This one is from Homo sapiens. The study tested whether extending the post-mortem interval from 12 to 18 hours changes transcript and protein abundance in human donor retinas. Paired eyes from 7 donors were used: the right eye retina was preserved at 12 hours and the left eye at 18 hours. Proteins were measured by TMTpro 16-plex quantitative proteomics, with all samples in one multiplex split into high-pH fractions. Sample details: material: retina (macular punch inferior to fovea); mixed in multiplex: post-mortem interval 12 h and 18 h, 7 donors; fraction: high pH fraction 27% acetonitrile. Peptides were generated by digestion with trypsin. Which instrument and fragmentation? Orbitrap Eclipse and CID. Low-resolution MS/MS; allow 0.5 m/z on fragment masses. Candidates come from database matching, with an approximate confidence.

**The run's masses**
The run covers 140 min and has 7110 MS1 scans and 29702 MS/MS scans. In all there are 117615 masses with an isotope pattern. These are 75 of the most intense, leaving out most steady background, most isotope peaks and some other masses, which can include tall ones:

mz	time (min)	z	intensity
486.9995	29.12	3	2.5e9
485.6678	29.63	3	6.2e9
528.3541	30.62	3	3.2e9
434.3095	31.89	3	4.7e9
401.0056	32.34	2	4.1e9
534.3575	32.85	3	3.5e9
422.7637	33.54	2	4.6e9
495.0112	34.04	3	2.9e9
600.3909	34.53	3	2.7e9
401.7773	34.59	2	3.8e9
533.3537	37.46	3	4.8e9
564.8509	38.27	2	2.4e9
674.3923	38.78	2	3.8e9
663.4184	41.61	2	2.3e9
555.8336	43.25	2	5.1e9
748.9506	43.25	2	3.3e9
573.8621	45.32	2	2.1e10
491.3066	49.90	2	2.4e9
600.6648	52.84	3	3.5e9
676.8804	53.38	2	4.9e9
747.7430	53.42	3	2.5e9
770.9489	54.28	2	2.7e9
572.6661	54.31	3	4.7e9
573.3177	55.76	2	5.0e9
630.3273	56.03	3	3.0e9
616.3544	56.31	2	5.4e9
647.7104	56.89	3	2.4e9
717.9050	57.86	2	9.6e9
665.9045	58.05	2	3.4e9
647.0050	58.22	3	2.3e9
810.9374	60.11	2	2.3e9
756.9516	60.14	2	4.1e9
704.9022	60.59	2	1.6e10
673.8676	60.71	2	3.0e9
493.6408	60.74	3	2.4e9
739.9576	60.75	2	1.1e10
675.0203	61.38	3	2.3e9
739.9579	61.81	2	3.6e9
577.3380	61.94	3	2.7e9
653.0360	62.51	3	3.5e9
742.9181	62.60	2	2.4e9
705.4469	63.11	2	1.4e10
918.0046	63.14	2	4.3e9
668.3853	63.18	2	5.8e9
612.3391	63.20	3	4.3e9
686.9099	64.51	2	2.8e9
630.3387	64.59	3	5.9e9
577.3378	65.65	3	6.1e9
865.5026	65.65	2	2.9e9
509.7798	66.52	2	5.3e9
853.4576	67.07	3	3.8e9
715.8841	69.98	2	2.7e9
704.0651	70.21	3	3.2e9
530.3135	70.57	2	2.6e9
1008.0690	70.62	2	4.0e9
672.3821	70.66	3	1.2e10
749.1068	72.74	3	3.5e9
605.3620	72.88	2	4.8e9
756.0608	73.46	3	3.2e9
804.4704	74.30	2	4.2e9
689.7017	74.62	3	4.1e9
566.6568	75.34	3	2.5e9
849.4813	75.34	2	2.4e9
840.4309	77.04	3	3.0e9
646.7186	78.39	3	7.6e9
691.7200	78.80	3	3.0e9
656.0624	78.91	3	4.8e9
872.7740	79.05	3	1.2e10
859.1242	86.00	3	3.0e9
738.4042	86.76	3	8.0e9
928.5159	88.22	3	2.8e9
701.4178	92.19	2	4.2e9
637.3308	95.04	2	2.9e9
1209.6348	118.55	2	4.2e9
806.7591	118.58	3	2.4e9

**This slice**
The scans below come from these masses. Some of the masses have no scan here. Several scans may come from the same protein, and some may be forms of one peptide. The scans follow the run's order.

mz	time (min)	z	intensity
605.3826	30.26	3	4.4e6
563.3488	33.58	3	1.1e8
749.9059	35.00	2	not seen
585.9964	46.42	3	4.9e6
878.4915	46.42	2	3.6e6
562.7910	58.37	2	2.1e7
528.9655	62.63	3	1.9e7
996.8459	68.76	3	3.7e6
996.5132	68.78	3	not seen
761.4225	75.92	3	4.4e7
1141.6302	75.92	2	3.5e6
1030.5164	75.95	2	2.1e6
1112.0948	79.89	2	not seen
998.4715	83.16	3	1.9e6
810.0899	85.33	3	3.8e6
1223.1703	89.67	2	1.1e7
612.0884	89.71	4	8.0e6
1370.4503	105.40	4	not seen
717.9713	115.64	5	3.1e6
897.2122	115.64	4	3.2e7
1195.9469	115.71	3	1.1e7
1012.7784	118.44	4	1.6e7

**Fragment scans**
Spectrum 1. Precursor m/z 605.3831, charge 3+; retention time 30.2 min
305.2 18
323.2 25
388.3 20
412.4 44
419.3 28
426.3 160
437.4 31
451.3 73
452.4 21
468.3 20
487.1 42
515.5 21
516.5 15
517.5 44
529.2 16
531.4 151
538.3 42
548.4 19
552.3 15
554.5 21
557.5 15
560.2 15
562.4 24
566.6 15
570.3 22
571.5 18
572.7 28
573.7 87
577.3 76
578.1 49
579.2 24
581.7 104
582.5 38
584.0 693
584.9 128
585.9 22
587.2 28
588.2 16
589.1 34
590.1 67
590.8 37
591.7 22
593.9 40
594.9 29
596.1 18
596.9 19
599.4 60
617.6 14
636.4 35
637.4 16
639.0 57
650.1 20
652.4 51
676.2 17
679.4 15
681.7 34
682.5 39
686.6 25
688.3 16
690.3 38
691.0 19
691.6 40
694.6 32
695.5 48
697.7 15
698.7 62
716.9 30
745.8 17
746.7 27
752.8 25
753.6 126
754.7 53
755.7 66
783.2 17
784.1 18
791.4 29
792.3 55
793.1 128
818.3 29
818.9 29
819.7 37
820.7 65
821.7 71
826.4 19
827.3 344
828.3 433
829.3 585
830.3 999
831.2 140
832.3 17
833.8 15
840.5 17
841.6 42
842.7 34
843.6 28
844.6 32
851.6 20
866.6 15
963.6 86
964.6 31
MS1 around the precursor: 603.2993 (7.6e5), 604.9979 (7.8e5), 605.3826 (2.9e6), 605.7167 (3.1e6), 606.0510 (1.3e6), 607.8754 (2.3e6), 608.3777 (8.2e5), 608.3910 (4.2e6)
Assignments: 451.3 [y1]; 538.3 [y2]; 652.4 [y3]; 753.6 [y4]; 963.6 [y6]; 419.3 [b1]; 851.6 [b2]; 426.3 [b2++]; 531.4 [b4++]; 581.7 [b5++]; 452.4 [y1 M+1]; 754.7 [y4 M+1]; 964.6 [y6 M+1]
Peptide: [TMTpro]-NK[TMTpro]PITNSK[TMTpro], 0.90
From: Eukaryotic translation initiation factor 2A (EIF2A, Q9BY44)

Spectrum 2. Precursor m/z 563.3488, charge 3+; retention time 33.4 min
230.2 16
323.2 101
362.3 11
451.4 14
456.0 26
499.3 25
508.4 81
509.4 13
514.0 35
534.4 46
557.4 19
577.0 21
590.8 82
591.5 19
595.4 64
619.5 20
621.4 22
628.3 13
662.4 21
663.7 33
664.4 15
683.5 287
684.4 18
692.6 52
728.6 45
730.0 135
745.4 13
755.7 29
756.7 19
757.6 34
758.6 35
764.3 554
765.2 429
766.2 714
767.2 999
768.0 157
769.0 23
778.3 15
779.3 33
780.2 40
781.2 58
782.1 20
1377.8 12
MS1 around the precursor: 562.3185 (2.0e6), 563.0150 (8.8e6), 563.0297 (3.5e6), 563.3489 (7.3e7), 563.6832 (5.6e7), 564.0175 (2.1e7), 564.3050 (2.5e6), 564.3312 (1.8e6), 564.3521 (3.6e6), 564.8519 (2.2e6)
Assignments: no assignments
Peptide: none found

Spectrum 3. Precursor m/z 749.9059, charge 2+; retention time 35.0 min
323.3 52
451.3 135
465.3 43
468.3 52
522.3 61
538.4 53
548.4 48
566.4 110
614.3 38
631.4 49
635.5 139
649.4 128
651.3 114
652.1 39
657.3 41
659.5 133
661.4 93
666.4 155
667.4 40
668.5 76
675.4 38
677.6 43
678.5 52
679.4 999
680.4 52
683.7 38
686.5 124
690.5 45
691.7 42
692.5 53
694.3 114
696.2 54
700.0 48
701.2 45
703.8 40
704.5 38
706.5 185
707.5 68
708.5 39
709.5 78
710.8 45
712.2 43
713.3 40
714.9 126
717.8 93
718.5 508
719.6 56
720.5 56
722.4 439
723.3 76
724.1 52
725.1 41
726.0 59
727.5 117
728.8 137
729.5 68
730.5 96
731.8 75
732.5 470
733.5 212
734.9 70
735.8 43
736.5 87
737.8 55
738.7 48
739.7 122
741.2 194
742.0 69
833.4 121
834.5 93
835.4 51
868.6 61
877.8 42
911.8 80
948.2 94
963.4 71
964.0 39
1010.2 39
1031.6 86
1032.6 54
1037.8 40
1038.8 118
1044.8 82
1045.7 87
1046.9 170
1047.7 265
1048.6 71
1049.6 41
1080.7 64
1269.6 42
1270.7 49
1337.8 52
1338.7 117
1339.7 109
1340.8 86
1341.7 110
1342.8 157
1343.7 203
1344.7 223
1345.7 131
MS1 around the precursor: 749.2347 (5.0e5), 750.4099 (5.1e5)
Assignments: 451.3 [y1]; 666.4 [y3]; 868.6 [y5]; 1031.6 [y6]; 468.3 [b1]; 631.4 [b2]; 718.5 [b3]; 833.4 [b4]; 548.4 [y2-NH3]; 649.4 [y3-NH3]; 690.5 [a3]; 741.2 [prec-H2O++]; 667.4 [y3 M+1]; 719.6 [b3 M+1]; 1032.6 [y6 M+1]
Peptide: [TMTpro]-YYSDTNK[TMTpro], 0.80
From: Electron transfer flavoprotein regulatory factor 1 (ETFRF1, Q6IPR1), if the peptide is right

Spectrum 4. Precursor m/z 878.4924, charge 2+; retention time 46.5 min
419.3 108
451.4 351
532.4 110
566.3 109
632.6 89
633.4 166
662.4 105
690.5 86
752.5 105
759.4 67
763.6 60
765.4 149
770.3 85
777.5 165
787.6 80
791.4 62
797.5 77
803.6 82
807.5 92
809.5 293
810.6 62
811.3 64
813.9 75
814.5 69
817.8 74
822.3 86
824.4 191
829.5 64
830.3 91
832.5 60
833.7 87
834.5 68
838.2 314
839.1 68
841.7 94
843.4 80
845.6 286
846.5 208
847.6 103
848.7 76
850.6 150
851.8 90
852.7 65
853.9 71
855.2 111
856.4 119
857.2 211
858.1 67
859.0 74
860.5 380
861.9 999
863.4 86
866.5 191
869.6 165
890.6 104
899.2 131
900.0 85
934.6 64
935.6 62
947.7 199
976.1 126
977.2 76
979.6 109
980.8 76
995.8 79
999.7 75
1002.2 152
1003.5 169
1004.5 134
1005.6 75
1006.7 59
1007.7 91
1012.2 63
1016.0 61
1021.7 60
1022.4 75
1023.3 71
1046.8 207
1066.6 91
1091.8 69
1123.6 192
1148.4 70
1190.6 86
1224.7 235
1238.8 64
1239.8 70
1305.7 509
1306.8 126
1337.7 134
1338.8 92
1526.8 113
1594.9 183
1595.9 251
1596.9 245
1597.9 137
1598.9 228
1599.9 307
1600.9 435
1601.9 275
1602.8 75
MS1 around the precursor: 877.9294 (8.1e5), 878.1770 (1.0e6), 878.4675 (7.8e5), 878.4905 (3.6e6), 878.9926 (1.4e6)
Assignments: 451.4 [y1]; 566.3 [y2]; 752.5 [y4]; 809.5 [y5]; 866.5 [y6]; 979.6 [y7]; 1066.6 [y8]; 1123.6 [y9]; 1224.7 [y10]; 1337.7 [y11]; 419.3 [b1]; 532.4 [b2]; 633.4 [b3]; 690.5 [b4]; 777.5 [b5]; 890.6 [b6]; 947.7 [b7]; 1190.6 [b10]; 1305.7 [b11]; 791.4 [y5-H2O]; 759.4 [b5-H2O]; 662.4 [a4]; 869.6 [prec-H2O++]; 810.6 [y5 M+1]; 1306.8 [b11 M+1]; 1338.8 [y11 M+1]
Peptide: [TMTpro]-NLTGSLGGGEDK[TMTpro], 0.99
From: Complexin-3 (CPLX3, Q8WVH0)

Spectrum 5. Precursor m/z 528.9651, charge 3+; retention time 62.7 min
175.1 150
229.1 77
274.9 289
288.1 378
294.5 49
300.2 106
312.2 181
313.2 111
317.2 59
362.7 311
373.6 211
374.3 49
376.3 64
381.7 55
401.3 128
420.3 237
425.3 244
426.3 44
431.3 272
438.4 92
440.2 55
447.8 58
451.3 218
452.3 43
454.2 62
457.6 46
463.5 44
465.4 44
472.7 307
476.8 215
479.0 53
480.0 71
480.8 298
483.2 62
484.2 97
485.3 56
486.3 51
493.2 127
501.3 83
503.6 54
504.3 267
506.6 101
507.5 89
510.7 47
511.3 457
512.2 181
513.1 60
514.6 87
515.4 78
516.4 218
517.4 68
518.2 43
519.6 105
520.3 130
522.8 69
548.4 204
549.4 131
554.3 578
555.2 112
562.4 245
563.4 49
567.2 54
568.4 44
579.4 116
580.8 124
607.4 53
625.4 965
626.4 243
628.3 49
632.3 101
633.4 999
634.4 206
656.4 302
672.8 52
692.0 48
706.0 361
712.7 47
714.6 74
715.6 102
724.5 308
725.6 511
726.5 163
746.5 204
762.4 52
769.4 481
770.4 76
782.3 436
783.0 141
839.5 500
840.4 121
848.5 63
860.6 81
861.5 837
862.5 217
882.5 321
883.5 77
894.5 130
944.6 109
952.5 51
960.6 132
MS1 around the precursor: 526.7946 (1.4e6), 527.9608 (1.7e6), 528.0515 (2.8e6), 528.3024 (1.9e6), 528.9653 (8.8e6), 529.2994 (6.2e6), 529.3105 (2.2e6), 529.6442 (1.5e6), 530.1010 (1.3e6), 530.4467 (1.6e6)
Assignments: 175.1 [y1]; 312.2 [y2]; 425.3 [y3]; 554.3 [y4]; 625.4 [y5]; 724.5 [y6]; 362.7 [y6++]; 839.5 [y7]; 420.3 [y7++]; 952.5 [y8]; 476.8 [y8++]; 376.3 [b1]; 562.4 [b2]; 633.4 [b3]; 746.5 [b4]; 861.5 [b5]; 431.3 [b5++]; 960.6 [b6]; 480.8 [b6++]; 516.4 [b7++]; 580.8 [b8++]; 706.0 [b10++]; 607.4 [y5-H2O]; 426.3 [y3 M+1]; 555.2 [y4 M+1]; 563.4 [b2 M+1]; 626.4 [y5 M+1]; 634.4 [b3 M+1]; 840.4 [y7 M+1]; 862.5 [b5 M+1]
Peptide: [TMTpro]-AWALDVAELHR, 0.99
From: Alanine aminotransferase 1 (GPT, P24298)

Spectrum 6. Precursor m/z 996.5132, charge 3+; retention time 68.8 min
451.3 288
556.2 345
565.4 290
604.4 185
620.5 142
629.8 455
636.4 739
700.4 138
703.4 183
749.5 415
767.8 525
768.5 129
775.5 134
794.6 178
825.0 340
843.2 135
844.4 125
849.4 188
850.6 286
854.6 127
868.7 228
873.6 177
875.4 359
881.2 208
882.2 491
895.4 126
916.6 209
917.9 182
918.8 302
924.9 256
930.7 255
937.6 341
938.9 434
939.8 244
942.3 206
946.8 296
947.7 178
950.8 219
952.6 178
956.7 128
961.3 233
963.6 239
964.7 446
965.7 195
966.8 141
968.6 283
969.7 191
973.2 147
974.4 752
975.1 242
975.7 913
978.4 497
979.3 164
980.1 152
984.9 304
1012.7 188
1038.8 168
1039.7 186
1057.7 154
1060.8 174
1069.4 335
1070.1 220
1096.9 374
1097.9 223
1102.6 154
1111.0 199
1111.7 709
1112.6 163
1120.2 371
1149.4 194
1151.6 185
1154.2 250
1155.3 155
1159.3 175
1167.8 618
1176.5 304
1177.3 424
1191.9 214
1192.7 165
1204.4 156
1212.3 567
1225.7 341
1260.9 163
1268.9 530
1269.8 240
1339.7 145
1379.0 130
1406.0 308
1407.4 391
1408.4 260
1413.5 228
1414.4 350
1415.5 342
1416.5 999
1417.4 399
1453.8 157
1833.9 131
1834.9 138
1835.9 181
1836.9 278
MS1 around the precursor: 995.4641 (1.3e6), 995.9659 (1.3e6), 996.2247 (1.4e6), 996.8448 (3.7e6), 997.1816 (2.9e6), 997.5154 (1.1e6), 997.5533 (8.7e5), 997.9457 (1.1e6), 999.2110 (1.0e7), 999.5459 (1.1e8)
Assignments: 451.3 [y1]; 565.4 [y2]; 636.4 [y3]; 749.5 [y4]; 850.6 [y5]; 964.7 [y6]; 1225.7 [y8]; 1339.7 [y9]; 1453.8 [y10]; 875.4 [b5]; 974.4 [b6]; 629.8 [b8++]; 703.4 [b9++]; 767.8 [b10++]; 825.0 [b11++]; 882.2 [b12++]; 1012.7 [b14++]; 1069.4 [b15++]; 1120.2 [b16++]; 1176.5 [b17++]; 1212.3 [b18++]; 604.4 [a3]; 938.9 [b13++ or y13++]; 1111.7 [y7 or b7]; 965.7 [y6 M+1]
Peptide: [TMTpro]-NVNNEVHFFENNNFNTIANK[TMTpro], 0.99
From: Eukaryotic translation initiation factor 2A (EIF2A, Q9BY44)

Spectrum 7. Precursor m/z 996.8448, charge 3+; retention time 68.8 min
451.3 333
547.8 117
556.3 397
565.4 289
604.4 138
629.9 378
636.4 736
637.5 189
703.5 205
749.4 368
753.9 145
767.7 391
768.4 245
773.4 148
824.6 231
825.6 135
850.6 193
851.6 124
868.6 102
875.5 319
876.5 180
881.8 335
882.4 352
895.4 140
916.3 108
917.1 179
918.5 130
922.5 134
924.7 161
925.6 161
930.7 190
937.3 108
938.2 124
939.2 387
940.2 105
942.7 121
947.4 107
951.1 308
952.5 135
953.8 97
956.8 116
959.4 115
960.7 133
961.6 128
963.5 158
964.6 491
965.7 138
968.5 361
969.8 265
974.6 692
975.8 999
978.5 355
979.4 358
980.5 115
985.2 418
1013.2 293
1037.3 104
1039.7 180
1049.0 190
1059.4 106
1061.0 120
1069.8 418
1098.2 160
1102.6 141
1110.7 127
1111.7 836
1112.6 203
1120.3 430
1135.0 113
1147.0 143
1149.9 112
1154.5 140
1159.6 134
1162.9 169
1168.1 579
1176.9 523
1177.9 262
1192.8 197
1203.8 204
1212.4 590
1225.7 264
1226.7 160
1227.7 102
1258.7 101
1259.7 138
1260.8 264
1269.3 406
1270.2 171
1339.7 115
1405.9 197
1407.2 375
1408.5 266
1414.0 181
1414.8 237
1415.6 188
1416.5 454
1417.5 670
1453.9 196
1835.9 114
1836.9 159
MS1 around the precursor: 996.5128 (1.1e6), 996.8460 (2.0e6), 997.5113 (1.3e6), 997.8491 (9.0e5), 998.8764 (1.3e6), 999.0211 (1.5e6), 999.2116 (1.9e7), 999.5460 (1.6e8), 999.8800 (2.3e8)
Assignments: 451.3 [y1]; 565.4 [y2]; 636.4 [y3]; 749.4 [y4]; 850.6 [y5]; 964.6 [y6]; 1111.7 [y7]; 556.3 [y7++]; 1225.7 [y8]; 1339.7 [y9]; 1453.9 [y10]; 939.2 [y13++]; 1259.7 [b8]; 768.4 [b10++]; 882.4 [b12++]; 1013.2 [b14++]; 1069.8 [b15++]; 1120.3 [b16++]; 1176.9 [b17++]; 1212.4 [b18++]; 1061.0 [b15-H2O++]; 1168.1 [b17-H2O++]; 1203.8 [b18-H2O++]; 1260.8 [b19-H2O++]; 637.5 [y3 M+1]; 851.6 [y5 M+1]; 965.7 [y6 M+1]; 1226.7 [y8 M+1]
Peptide: [TMTpro]-N[Deamidated]VNNEVHFFENNNFNTIANK[TMTpro], 0.30 / [TMTpro]-NVNNEVHFFEN[Deamidated]NNFNTIANK[TMTpro], 0.15 / [TMTpro]-NVN[Deamidated]NEVHFFENNNFNTIANK[TMTpro], 0.15 / [TMTpro]-NVNN[Deamidated]EVHFFENNNFNTIANK[TMTpro], 0.15
The doubt is over which residue is modified.
From: Eukaryotic translation initiation factor 2A (EIF2A, Q9BY44), if the peptide is right

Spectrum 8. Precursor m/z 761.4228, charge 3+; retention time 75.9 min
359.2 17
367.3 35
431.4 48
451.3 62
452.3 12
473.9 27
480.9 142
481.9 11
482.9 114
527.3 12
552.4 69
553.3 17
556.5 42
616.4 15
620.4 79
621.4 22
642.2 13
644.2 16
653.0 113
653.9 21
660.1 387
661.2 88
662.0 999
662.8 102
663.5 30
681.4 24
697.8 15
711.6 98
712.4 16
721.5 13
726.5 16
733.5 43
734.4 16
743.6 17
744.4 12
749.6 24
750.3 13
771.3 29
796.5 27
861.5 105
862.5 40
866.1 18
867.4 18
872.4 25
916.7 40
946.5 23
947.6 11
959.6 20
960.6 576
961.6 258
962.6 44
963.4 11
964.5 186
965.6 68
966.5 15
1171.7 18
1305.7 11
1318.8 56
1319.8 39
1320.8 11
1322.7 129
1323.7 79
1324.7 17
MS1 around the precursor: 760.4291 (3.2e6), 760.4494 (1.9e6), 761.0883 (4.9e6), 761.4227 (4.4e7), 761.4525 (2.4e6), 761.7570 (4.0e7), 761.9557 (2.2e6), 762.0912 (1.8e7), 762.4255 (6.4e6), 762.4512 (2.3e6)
Assignments: 451.3 [y1]; 552.4 [y2]; 681.4 [y3]; 796.5 [y4]; 964.5 [y6]; 482.9 [y6++]; 556.5 [y7++]; 1322.7 [y9]; 662.0 [y9++]; 711.6 [y10++]; 620.4 [b3]; 733.5 [b4]; 861.5 [b5]; 960.6 [b6]; 480.9 [b6++]; 1171.7 [b8]; 1318.8 [b9]; 660.1 [b9++]; 916.7 [b14++]; 663.5 [y3-H2O]; 653.0 [y9-H2O++]; 452.3 [y1 M+1]; 553.3 [y2 M+1]; 621.4 [b3 M+1]; 734.4 [b4 M+1]; 862.5 [b5 M+1]; 961.6 [b6 M+1]; 965.6 [y6 M+1]; 1319.8 [b9 M+1]; 1323.7 [y9 M+1]
Peptide: [TMTpro]-SLDIQVPNFPADETK[TMTpro], 0.99
From: Glutamine--tRNA ligase (QARS1, P47897)

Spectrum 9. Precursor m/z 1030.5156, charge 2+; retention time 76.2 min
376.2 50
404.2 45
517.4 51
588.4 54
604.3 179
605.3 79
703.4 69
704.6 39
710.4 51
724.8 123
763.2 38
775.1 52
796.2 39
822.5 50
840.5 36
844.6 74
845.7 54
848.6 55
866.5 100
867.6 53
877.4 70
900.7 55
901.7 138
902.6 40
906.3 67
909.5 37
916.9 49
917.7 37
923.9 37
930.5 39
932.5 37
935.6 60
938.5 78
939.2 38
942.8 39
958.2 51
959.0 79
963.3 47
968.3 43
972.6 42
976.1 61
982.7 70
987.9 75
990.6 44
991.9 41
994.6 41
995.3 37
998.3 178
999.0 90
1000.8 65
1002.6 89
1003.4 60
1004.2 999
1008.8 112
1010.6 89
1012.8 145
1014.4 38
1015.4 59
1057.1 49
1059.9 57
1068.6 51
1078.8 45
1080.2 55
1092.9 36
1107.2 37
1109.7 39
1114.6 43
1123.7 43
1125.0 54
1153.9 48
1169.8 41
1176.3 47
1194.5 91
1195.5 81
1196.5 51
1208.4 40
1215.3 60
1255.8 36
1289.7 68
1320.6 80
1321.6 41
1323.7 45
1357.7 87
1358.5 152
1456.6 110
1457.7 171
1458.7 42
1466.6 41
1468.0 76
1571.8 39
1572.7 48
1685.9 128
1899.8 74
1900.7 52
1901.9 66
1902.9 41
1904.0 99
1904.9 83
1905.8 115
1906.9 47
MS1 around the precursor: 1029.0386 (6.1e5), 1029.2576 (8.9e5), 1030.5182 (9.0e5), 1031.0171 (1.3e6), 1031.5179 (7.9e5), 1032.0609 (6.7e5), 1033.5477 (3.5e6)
Assignments: 710.4 [y5]; 1194.5 [y9]; 1357.7 [y10]; 1456.6 [y11]; 1571.8 [y12]; 376.2 [b1]; 604.3 [b3]; 703.4 [b4]; 866.5 [b5]; 1123.7 [b7]; 848.6 [b5-H2O]; 605.3 [b3 M+1]; 867.6 [b5 M+1]; 1195.5 [y9 M+1]
Peptide: [TMTpro]-ALDVYC[Carbamidomethyl]PVQWEYGR, 0.80
From: Glutamine--tRNA ligase (QARS1, P47897), if the peptide is right

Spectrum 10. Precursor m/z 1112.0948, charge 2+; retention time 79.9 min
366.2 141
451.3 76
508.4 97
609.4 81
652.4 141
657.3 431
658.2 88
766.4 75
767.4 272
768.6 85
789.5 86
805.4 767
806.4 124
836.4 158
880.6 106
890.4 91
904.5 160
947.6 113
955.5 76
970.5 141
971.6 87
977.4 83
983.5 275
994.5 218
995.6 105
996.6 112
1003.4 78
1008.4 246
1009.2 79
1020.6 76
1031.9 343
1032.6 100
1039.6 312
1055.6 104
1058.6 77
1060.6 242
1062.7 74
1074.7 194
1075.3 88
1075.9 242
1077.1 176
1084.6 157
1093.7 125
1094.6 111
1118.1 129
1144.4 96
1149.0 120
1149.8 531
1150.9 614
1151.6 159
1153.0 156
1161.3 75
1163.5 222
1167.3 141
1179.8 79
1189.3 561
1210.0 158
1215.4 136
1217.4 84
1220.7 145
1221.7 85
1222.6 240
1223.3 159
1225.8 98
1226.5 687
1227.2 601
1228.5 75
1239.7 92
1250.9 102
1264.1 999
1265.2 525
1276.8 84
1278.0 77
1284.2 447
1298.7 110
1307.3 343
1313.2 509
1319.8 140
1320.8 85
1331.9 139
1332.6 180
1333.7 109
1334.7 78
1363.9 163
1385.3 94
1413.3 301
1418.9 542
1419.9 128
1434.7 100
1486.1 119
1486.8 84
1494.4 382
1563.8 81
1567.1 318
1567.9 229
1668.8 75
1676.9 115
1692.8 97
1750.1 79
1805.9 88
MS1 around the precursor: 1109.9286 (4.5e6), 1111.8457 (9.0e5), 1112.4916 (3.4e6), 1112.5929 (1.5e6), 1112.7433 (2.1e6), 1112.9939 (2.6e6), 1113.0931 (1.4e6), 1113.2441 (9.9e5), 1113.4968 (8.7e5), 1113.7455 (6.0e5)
Assignments: 805.4 [y8]; 904.5 [y9]; 1003.4 [y10]; 1163.5 [y11]; 1276.8 [y12]; 1434.7 [y14]; 1563.8 [y15]; 1692.8 [y16]; 1805.9 [y17]; 789.5 [b4]; 890.4 [b5]; 947.6 [b6]; 1060.6 [b7]; 1220.7 [b8]; 1319.8 [b9]; 1418.9 [b10]; 1032.6 [a7]; 806.4 [y8 M+1]; 1221.7 [b8 M+1]; 1320.8 [b9 M+1]; 1419.9 [b10 M+1]
Peptide: [TMTpro]-LLEETGIC[Carbamidomethyl]VVPGSGFGQR, 0.90
From: Alanine aminotransferase 1 (GPT, P24298) (or a close relative)

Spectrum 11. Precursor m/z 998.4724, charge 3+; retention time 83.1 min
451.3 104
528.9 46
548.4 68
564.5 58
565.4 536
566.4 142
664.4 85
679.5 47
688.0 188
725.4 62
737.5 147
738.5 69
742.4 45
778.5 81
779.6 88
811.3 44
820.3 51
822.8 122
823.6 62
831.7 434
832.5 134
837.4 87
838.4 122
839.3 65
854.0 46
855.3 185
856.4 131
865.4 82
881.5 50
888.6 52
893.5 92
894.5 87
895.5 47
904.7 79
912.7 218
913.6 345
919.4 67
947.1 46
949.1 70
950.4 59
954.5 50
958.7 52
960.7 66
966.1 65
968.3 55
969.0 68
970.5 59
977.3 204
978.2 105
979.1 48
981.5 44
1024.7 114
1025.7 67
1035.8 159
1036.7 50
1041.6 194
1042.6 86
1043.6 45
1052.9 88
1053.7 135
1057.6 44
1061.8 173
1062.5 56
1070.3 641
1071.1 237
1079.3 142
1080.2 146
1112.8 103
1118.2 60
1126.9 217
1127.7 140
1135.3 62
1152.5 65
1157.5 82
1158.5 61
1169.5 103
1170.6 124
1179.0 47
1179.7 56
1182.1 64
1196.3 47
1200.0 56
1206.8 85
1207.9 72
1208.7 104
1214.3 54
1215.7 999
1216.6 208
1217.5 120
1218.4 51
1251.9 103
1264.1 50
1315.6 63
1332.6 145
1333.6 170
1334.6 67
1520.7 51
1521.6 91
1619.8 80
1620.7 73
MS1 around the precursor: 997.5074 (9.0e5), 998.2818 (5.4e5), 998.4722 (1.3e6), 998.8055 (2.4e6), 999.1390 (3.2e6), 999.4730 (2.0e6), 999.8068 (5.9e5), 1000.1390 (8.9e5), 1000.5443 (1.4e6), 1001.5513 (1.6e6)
Assignments: 451.3 [y1]; 565.4 [y2]; 664.4 [y3]; 778.5 [y4]; 893.5 [y5]; 688.0 [y9++]; 737.5 [y10++]; 831.7 [y12++]; 977.3 [y15++]; 1070.3 [y17++]; 1126.9 [y18++]; 1251.9 [y20++]; 742.4 [b6]; 855.3 [b7]; 1169.5 [b11]; 1332.6 [b12]; 1520.7 [b14]; 1619.8 [b15]; 548.4 [y2-NH3]; 725.4 [b6-NH3]; 837.4 [b7-H2O]; 838.4 [b7-NH3]; 912.7 [b8 or y13++]; 1041.6 [b9 or y16++]; 566.4 [y2 M+1]; 839.3 [b7-NH3 M+1]; 856.4 [b7 M+1]; 1620.7 [b15 M+1]
Peptide: YTNLSYIGEGAYGMVC[Carbamidomethyl]SAYDNVNK[TMTpro], 0.99
From: Mitogen-activated protein kinase 1 (MAPK1, P28482)

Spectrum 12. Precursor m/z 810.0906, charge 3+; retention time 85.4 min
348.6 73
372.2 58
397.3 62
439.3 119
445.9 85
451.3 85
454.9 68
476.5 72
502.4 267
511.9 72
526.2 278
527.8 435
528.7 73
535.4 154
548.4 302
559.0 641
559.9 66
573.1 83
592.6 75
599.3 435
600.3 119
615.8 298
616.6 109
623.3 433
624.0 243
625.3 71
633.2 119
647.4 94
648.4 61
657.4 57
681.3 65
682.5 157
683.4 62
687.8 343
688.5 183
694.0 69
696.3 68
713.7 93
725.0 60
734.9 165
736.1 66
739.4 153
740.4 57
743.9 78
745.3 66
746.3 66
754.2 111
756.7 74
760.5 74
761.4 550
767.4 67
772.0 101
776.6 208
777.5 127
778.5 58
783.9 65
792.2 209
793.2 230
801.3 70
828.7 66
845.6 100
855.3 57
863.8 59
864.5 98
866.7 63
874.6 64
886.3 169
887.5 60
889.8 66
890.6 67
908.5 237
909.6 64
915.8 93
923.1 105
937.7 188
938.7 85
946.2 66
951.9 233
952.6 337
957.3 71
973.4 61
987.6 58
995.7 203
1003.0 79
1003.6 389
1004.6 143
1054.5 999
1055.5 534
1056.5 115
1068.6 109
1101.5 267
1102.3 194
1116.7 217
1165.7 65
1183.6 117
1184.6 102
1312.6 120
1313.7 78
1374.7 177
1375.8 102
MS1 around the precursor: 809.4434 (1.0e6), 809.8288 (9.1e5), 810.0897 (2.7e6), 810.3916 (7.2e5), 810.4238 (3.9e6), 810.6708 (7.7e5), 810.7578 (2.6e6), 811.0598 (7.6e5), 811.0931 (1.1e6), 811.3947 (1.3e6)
Assignments: 439.3 [y3]; 526.2 [y4]; 625.3 [y5]; 739.4 [y6]; 886.3 [y7]; 1054.5 [y9]; 527.8 [y9++]; 1183.6 [y10]; 1312.6 [y11]; 713.7 [y12++]; 915.8 [y16++]; 599.3 [b2]; 696.3 [b3]; 890.6 [b5]; 1003.6 [b6]; 1116.7 [b7]; 559.0 [b7++]; 1374.7 [b9]; 687.8 [b9++]; 772.0 [b11++]; 845.6 [b12++]; 951.9 [b14++]; 995.7 [b15++]; 600.3 [b2 M+1]; 740.4 [y6 M+1]; 887.5 [y7 M+1]; 1004.6 [b6 M+1]; 1055.5 [y9 M+1]; 1184.6 [y10 M+1]; 1313.7 [y11 M+1]; 1375.8 [b9 M+1]
Peptide: [TMTpro]-MYPPPLIEEPAFNVSYTR, 0.99
From: WW domain binding protein VOPP1 (VOPP1, Q96AW1)

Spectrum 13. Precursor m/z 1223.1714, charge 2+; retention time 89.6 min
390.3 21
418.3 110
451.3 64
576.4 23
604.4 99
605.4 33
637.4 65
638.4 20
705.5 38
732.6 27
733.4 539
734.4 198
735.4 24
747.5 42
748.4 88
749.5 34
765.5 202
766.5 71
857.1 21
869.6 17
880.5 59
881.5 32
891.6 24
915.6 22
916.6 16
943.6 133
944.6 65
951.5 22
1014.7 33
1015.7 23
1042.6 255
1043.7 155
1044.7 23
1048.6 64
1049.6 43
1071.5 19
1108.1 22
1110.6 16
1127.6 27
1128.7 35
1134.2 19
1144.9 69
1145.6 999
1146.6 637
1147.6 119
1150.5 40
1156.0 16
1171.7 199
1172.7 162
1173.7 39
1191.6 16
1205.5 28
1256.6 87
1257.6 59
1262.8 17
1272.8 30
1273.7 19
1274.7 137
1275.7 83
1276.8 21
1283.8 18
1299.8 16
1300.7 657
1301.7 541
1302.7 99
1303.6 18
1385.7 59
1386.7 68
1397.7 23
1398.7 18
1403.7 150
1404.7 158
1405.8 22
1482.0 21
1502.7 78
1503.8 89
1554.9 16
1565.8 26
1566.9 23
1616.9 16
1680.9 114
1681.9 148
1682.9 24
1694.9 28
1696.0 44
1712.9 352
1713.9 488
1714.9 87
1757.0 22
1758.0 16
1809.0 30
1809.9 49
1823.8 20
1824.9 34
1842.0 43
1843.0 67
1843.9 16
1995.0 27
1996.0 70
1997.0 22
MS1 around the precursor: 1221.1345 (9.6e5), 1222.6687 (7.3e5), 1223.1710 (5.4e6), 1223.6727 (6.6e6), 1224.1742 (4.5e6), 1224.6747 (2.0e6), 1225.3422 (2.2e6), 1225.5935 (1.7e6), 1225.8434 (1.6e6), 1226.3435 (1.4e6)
Assignments: 451.3 [y1]; 637.4 [y2]; 765.5 [y3]; 880.5 [y4]; 951.5 [y5]; 1048.6 [y6]; 1145.6 [y7]; 1274.7 [y8]; 1403.7 [y9]; 1502.7 [y10]; 1712.9 [y12]; 857.1 [y12++]; 1842.0 [y13]; 418.3 [b1]; 604.4 [b2]; 733.4 [b3]; 943.6 [b5]; 1042.6 [b6]; 1171.7 [b7]; 1300.7 [b8]; 1397.7 [b9]; 1565.8 [b11]; 1680.9 [b12]; 1809.0 [b13]; 1995.0 [b14]; 747.5 [y3-H2O]; 748.4 [y3-NH3]; 1127.6 [y7-H2O]; 1128.7 [y7-NH3]; 1256.6 [y8-H2O]; 1385.7 [y9-H2O]; 1386.7 [y9-NH3]; 1694.9 [y12-H2O]; 1696.0 [y12-NH3]; 1824.9 [y13-NH3]; 390.3 [a1]; 576.4 [a2]; 705.5 [a3]; 915.6 [a5]; 1272.8 [a8]; 605.4 [b2 M+1]; 638.4 [y2 M+1]; 734.4 [b3 M+1]; 749.5 [y3-NH3 M+1]; 766.5 [y3 M+1]; 881.5 [y4 M+1]; 944.6 [b5 M+1]; 1043.7 [b6 M+1]; 1049.6 [y6 M+1]; 1146.6 [y7 M+1]; 1172.7 [b7 M+1]; 1275.7 [y8 M+1]; 1301.7 [b8 M+1]; 1398.7 [b9 M+1]; 1404.7 [y9 M+1]; 1503.8 [y10 M+1]; 1566.9 [b11 M+1]; 1681.9 [b12 M+1]
Peptide: [TMTpro]-LWEPLVEEPPADQWK[TMTpro], 0.99
From: NADH dehydrogenase [ubiquinone] 1 alpha subcomplex subunit 5 (NDUFA5, Q16718)

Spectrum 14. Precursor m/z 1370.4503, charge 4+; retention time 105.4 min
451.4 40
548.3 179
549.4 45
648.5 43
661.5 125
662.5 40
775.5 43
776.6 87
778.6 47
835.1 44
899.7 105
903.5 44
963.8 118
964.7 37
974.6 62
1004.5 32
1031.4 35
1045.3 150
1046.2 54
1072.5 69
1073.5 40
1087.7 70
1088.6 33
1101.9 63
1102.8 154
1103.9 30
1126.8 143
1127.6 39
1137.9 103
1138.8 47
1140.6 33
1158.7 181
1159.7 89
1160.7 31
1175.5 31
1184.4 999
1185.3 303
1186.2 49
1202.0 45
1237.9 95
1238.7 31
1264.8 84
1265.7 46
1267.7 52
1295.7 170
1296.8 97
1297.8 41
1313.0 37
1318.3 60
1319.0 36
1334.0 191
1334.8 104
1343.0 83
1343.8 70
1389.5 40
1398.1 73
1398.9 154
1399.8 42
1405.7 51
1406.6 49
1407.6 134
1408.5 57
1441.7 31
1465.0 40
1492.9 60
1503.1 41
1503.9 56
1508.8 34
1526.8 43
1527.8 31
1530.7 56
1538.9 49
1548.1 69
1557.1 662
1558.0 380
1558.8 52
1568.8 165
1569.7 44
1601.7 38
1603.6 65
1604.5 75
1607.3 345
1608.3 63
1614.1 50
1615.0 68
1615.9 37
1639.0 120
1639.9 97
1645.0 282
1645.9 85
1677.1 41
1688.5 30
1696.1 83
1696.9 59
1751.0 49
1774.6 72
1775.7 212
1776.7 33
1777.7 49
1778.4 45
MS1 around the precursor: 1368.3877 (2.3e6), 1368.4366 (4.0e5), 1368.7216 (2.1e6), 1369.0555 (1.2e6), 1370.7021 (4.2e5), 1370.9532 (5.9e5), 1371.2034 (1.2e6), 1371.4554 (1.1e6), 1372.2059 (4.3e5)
Assignments: 451.4 [y1]; 548.3 [y2]; 661.5 [y3]; 776.6 [y4]; 1004.5 [y6]; 1264.8 [y8]; 1526.8 [y10]; 1137.9 [y14++]; 1237.9 [y16++]; 1343.0 [y18++]; 1407.6 [y19++]; 1557.1 [y22++]; 1696.1 [y24++]; 775.5 [b4]; 903.5 [b5]; 974.6 [b6]; 1087.7 [b7]; 1158.7 [b8]; 1295.7 [b9]; 899.7 [b13++]; 963.8 [b14++]; 1045.3 [b15++]; 1126.8 [b16++]; 1184.4 [b17++]; 1334.0 [b20++]; 1639.0 [b26++]; 1568.8 [b35+++ or y35+++]; 549.4 [y2 M+1]; 662.5 [y3 M+1]; 1088.6 [b7 M+1]; 1159.7 [b8 M+1]; 1265.7 [y8 M+1]; 1296.8 [b9 M+1]; 1527.8 [y10 M+1]
Peptide: [TMTpro]-IEVEQALAHPYLEQYYDPSDEPIAEAPFK[TMTpro]FDMELDDLPK[TMTpro], 0.99
From: Mitogen-activated protein kinase 1 (MAPK1, P28482)

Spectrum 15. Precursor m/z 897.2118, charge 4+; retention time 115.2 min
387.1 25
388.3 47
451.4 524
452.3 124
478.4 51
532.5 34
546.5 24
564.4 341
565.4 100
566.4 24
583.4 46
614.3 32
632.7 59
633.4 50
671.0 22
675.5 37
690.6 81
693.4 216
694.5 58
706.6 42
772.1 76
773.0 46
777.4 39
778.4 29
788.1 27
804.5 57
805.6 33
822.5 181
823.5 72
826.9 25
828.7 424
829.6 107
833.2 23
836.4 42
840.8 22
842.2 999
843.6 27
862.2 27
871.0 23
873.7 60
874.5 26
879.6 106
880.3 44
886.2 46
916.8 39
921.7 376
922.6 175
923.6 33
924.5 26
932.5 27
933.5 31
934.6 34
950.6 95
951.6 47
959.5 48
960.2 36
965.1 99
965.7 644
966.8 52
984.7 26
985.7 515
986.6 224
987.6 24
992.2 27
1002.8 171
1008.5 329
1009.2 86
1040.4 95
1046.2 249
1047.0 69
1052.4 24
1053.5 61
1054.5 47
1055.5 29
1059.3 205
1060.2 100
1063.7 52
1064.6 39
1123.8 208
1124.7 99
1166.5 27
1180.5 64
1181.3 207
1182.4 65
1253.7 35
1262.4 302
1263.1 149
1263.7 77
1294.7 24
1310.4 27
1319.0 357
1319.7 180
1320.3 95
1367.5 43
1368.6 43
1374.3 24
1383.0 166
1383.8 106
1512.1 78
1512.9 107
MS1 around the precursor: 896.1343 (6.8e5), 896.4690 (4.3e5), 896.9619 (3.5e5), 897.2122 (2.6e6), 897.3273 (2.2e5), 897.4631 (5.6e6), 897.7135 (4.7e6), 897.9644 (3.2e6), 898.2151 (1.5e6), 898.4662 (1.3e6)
Assignments: 451.4 [y1]; 564.4 [y2]; 693.4 [y3]; 822.5 [y4]; 950.6 [y5]; 1063.7 [y6]; 965.7 [y13++]; 1052.4 [b6]; 690.6 [b9++]; 828.7 [b11++]; 921.7 [b13++]; 985.7 [b14++]; 1059.3 [b15++]; 1123.8 [b16++]; 1262.4 [b18++]; 1319.0 [b19++]; 1383.0 [b20++]; 675.5 [y3-H2O]; 804.5 [y4-H2O]; 932.5 [y5-H2O]; 452.3 [y1 M+1]; 565.4 [y2 M+1]; 694.5 [y3 M+1]; 805.6 [y4-H2O M+1]; 823.5 [y4 M+1]; 951.6 [y5 M+1]; 1064.6 [y6 M+1]
Peptide: [TMTpro]-DESYRPIVDYIDAQFENYLQEELK[TMTpro], 0.99
From: Septin-8 (SEPTIN8, Q92599)

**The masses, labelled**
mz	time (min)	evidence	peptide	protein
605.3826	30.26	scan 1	[TMTpro]-NK[TMTpro]PITNSK[TMTpro]	EIF2A
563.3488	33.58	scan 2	unknown	-
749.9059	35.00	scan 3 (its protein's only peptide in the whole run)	[TMTpro]-YYSDTNK[TMTpro] (uncertain)	ETFRF1, if the peptide is right (rests on one peptide)
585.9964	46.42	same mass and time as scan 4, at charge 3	[TMTpro]-NLTGSLGGGEDK[TMTpro]	CPLX3
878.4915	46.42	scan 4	[TMTpro]-NLTGSLGGGEDK[TMTpro]	CPLX3
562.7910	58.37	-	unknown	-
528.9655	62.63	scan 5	[TMTpro]-AWALDVAELHR	GPT
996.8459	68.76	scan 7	[TMTpro]-N[Deamidated]VNNEVHFFENNNFNTIANK[TMTpro] (only a guess)	EIF2A, if the peptide is right
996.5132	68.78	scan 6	[TMTpro]-NVNNEVHFFENNNFNTIANK[TMTpro]	EIF2A
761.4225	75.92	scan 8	[TMTpro]-SLDIQVPNFPADETK[TMTpro]	QARS1
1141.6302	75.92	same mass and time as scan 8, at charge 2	[TMTpro]-SLDIQVPNFPADETK[TMTpro]	QARS1
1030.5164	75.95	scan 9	[TMTpro]-ALDVYC[Carbamidomethyl]PVQWEYGR (uncertain)	QARS1, if the peptide is right
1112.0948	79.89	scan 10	[TMTpro]-LLEETGIC[Carbamidomethyl]VVPGSGFGQR	GPT (or a close relative)
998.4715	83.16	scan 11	YTNLSYIGEGAYGMVC[Carbamidomethyl]SAYDNVNK[TMTpro]	MAPK1
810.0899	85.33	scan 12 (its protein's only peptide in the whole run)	[TMTpro]-MYPPPLIEEPAFNVSYTR	VOPP1 (rests on one peptide)
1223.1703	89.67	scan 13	[TMTpro]-LWEPLVEEPPADQWK[TMTpro]	NDUFA5
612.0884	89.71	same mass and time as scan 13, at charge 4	[TMTpro]-LWEPLVEEPPADQWK[TMTpro]	NDUFA5
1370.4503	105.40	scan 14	[TMTpro]-IEVEQALAHPYLEQYYDPSDEPIAEAPFK[TMTpro]FDMELDDLPK[TMTpro]	MAPK1
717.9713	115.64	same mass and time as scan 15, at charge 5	[TMTpro]-DESYRPIVDYIDAQFENYLQEELK[TMTpro]	SEPTIN8
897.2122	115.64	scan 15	[TMTpro]-DESYRPIVDYIDAQFENYLQEELK[TMTpro]	SEPTIN8
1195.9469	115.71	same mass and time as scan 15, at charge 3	[TMTpro]-DESYRPIVDYIDAQFENYLQEELK[TMTpro]	SEPTIN8
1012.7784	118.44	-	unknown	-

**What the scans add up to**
- Scans 1 and 6: 2 peptides of Eukaryotic translation initiation factor 2A (EIF2A, Q9BY44). These scans cover residues 145-164 and 453-460 of its 585 residues. Scan 7 may belong here too.
- Scans 5 and 10: 2 peptides of Alanine aminotransferase 1 (GPT, P24298). These scans cover residues 213-223 and 443-460 of its 496 residues. 1 of the peptides could also come from a close relative.
- Scans 11 and 14: 2 peptides of Mitogen-activated protein kinase 1 (MAPK1, P28482). These scans cover residues 25-48 and 302-340 of its 360 residues.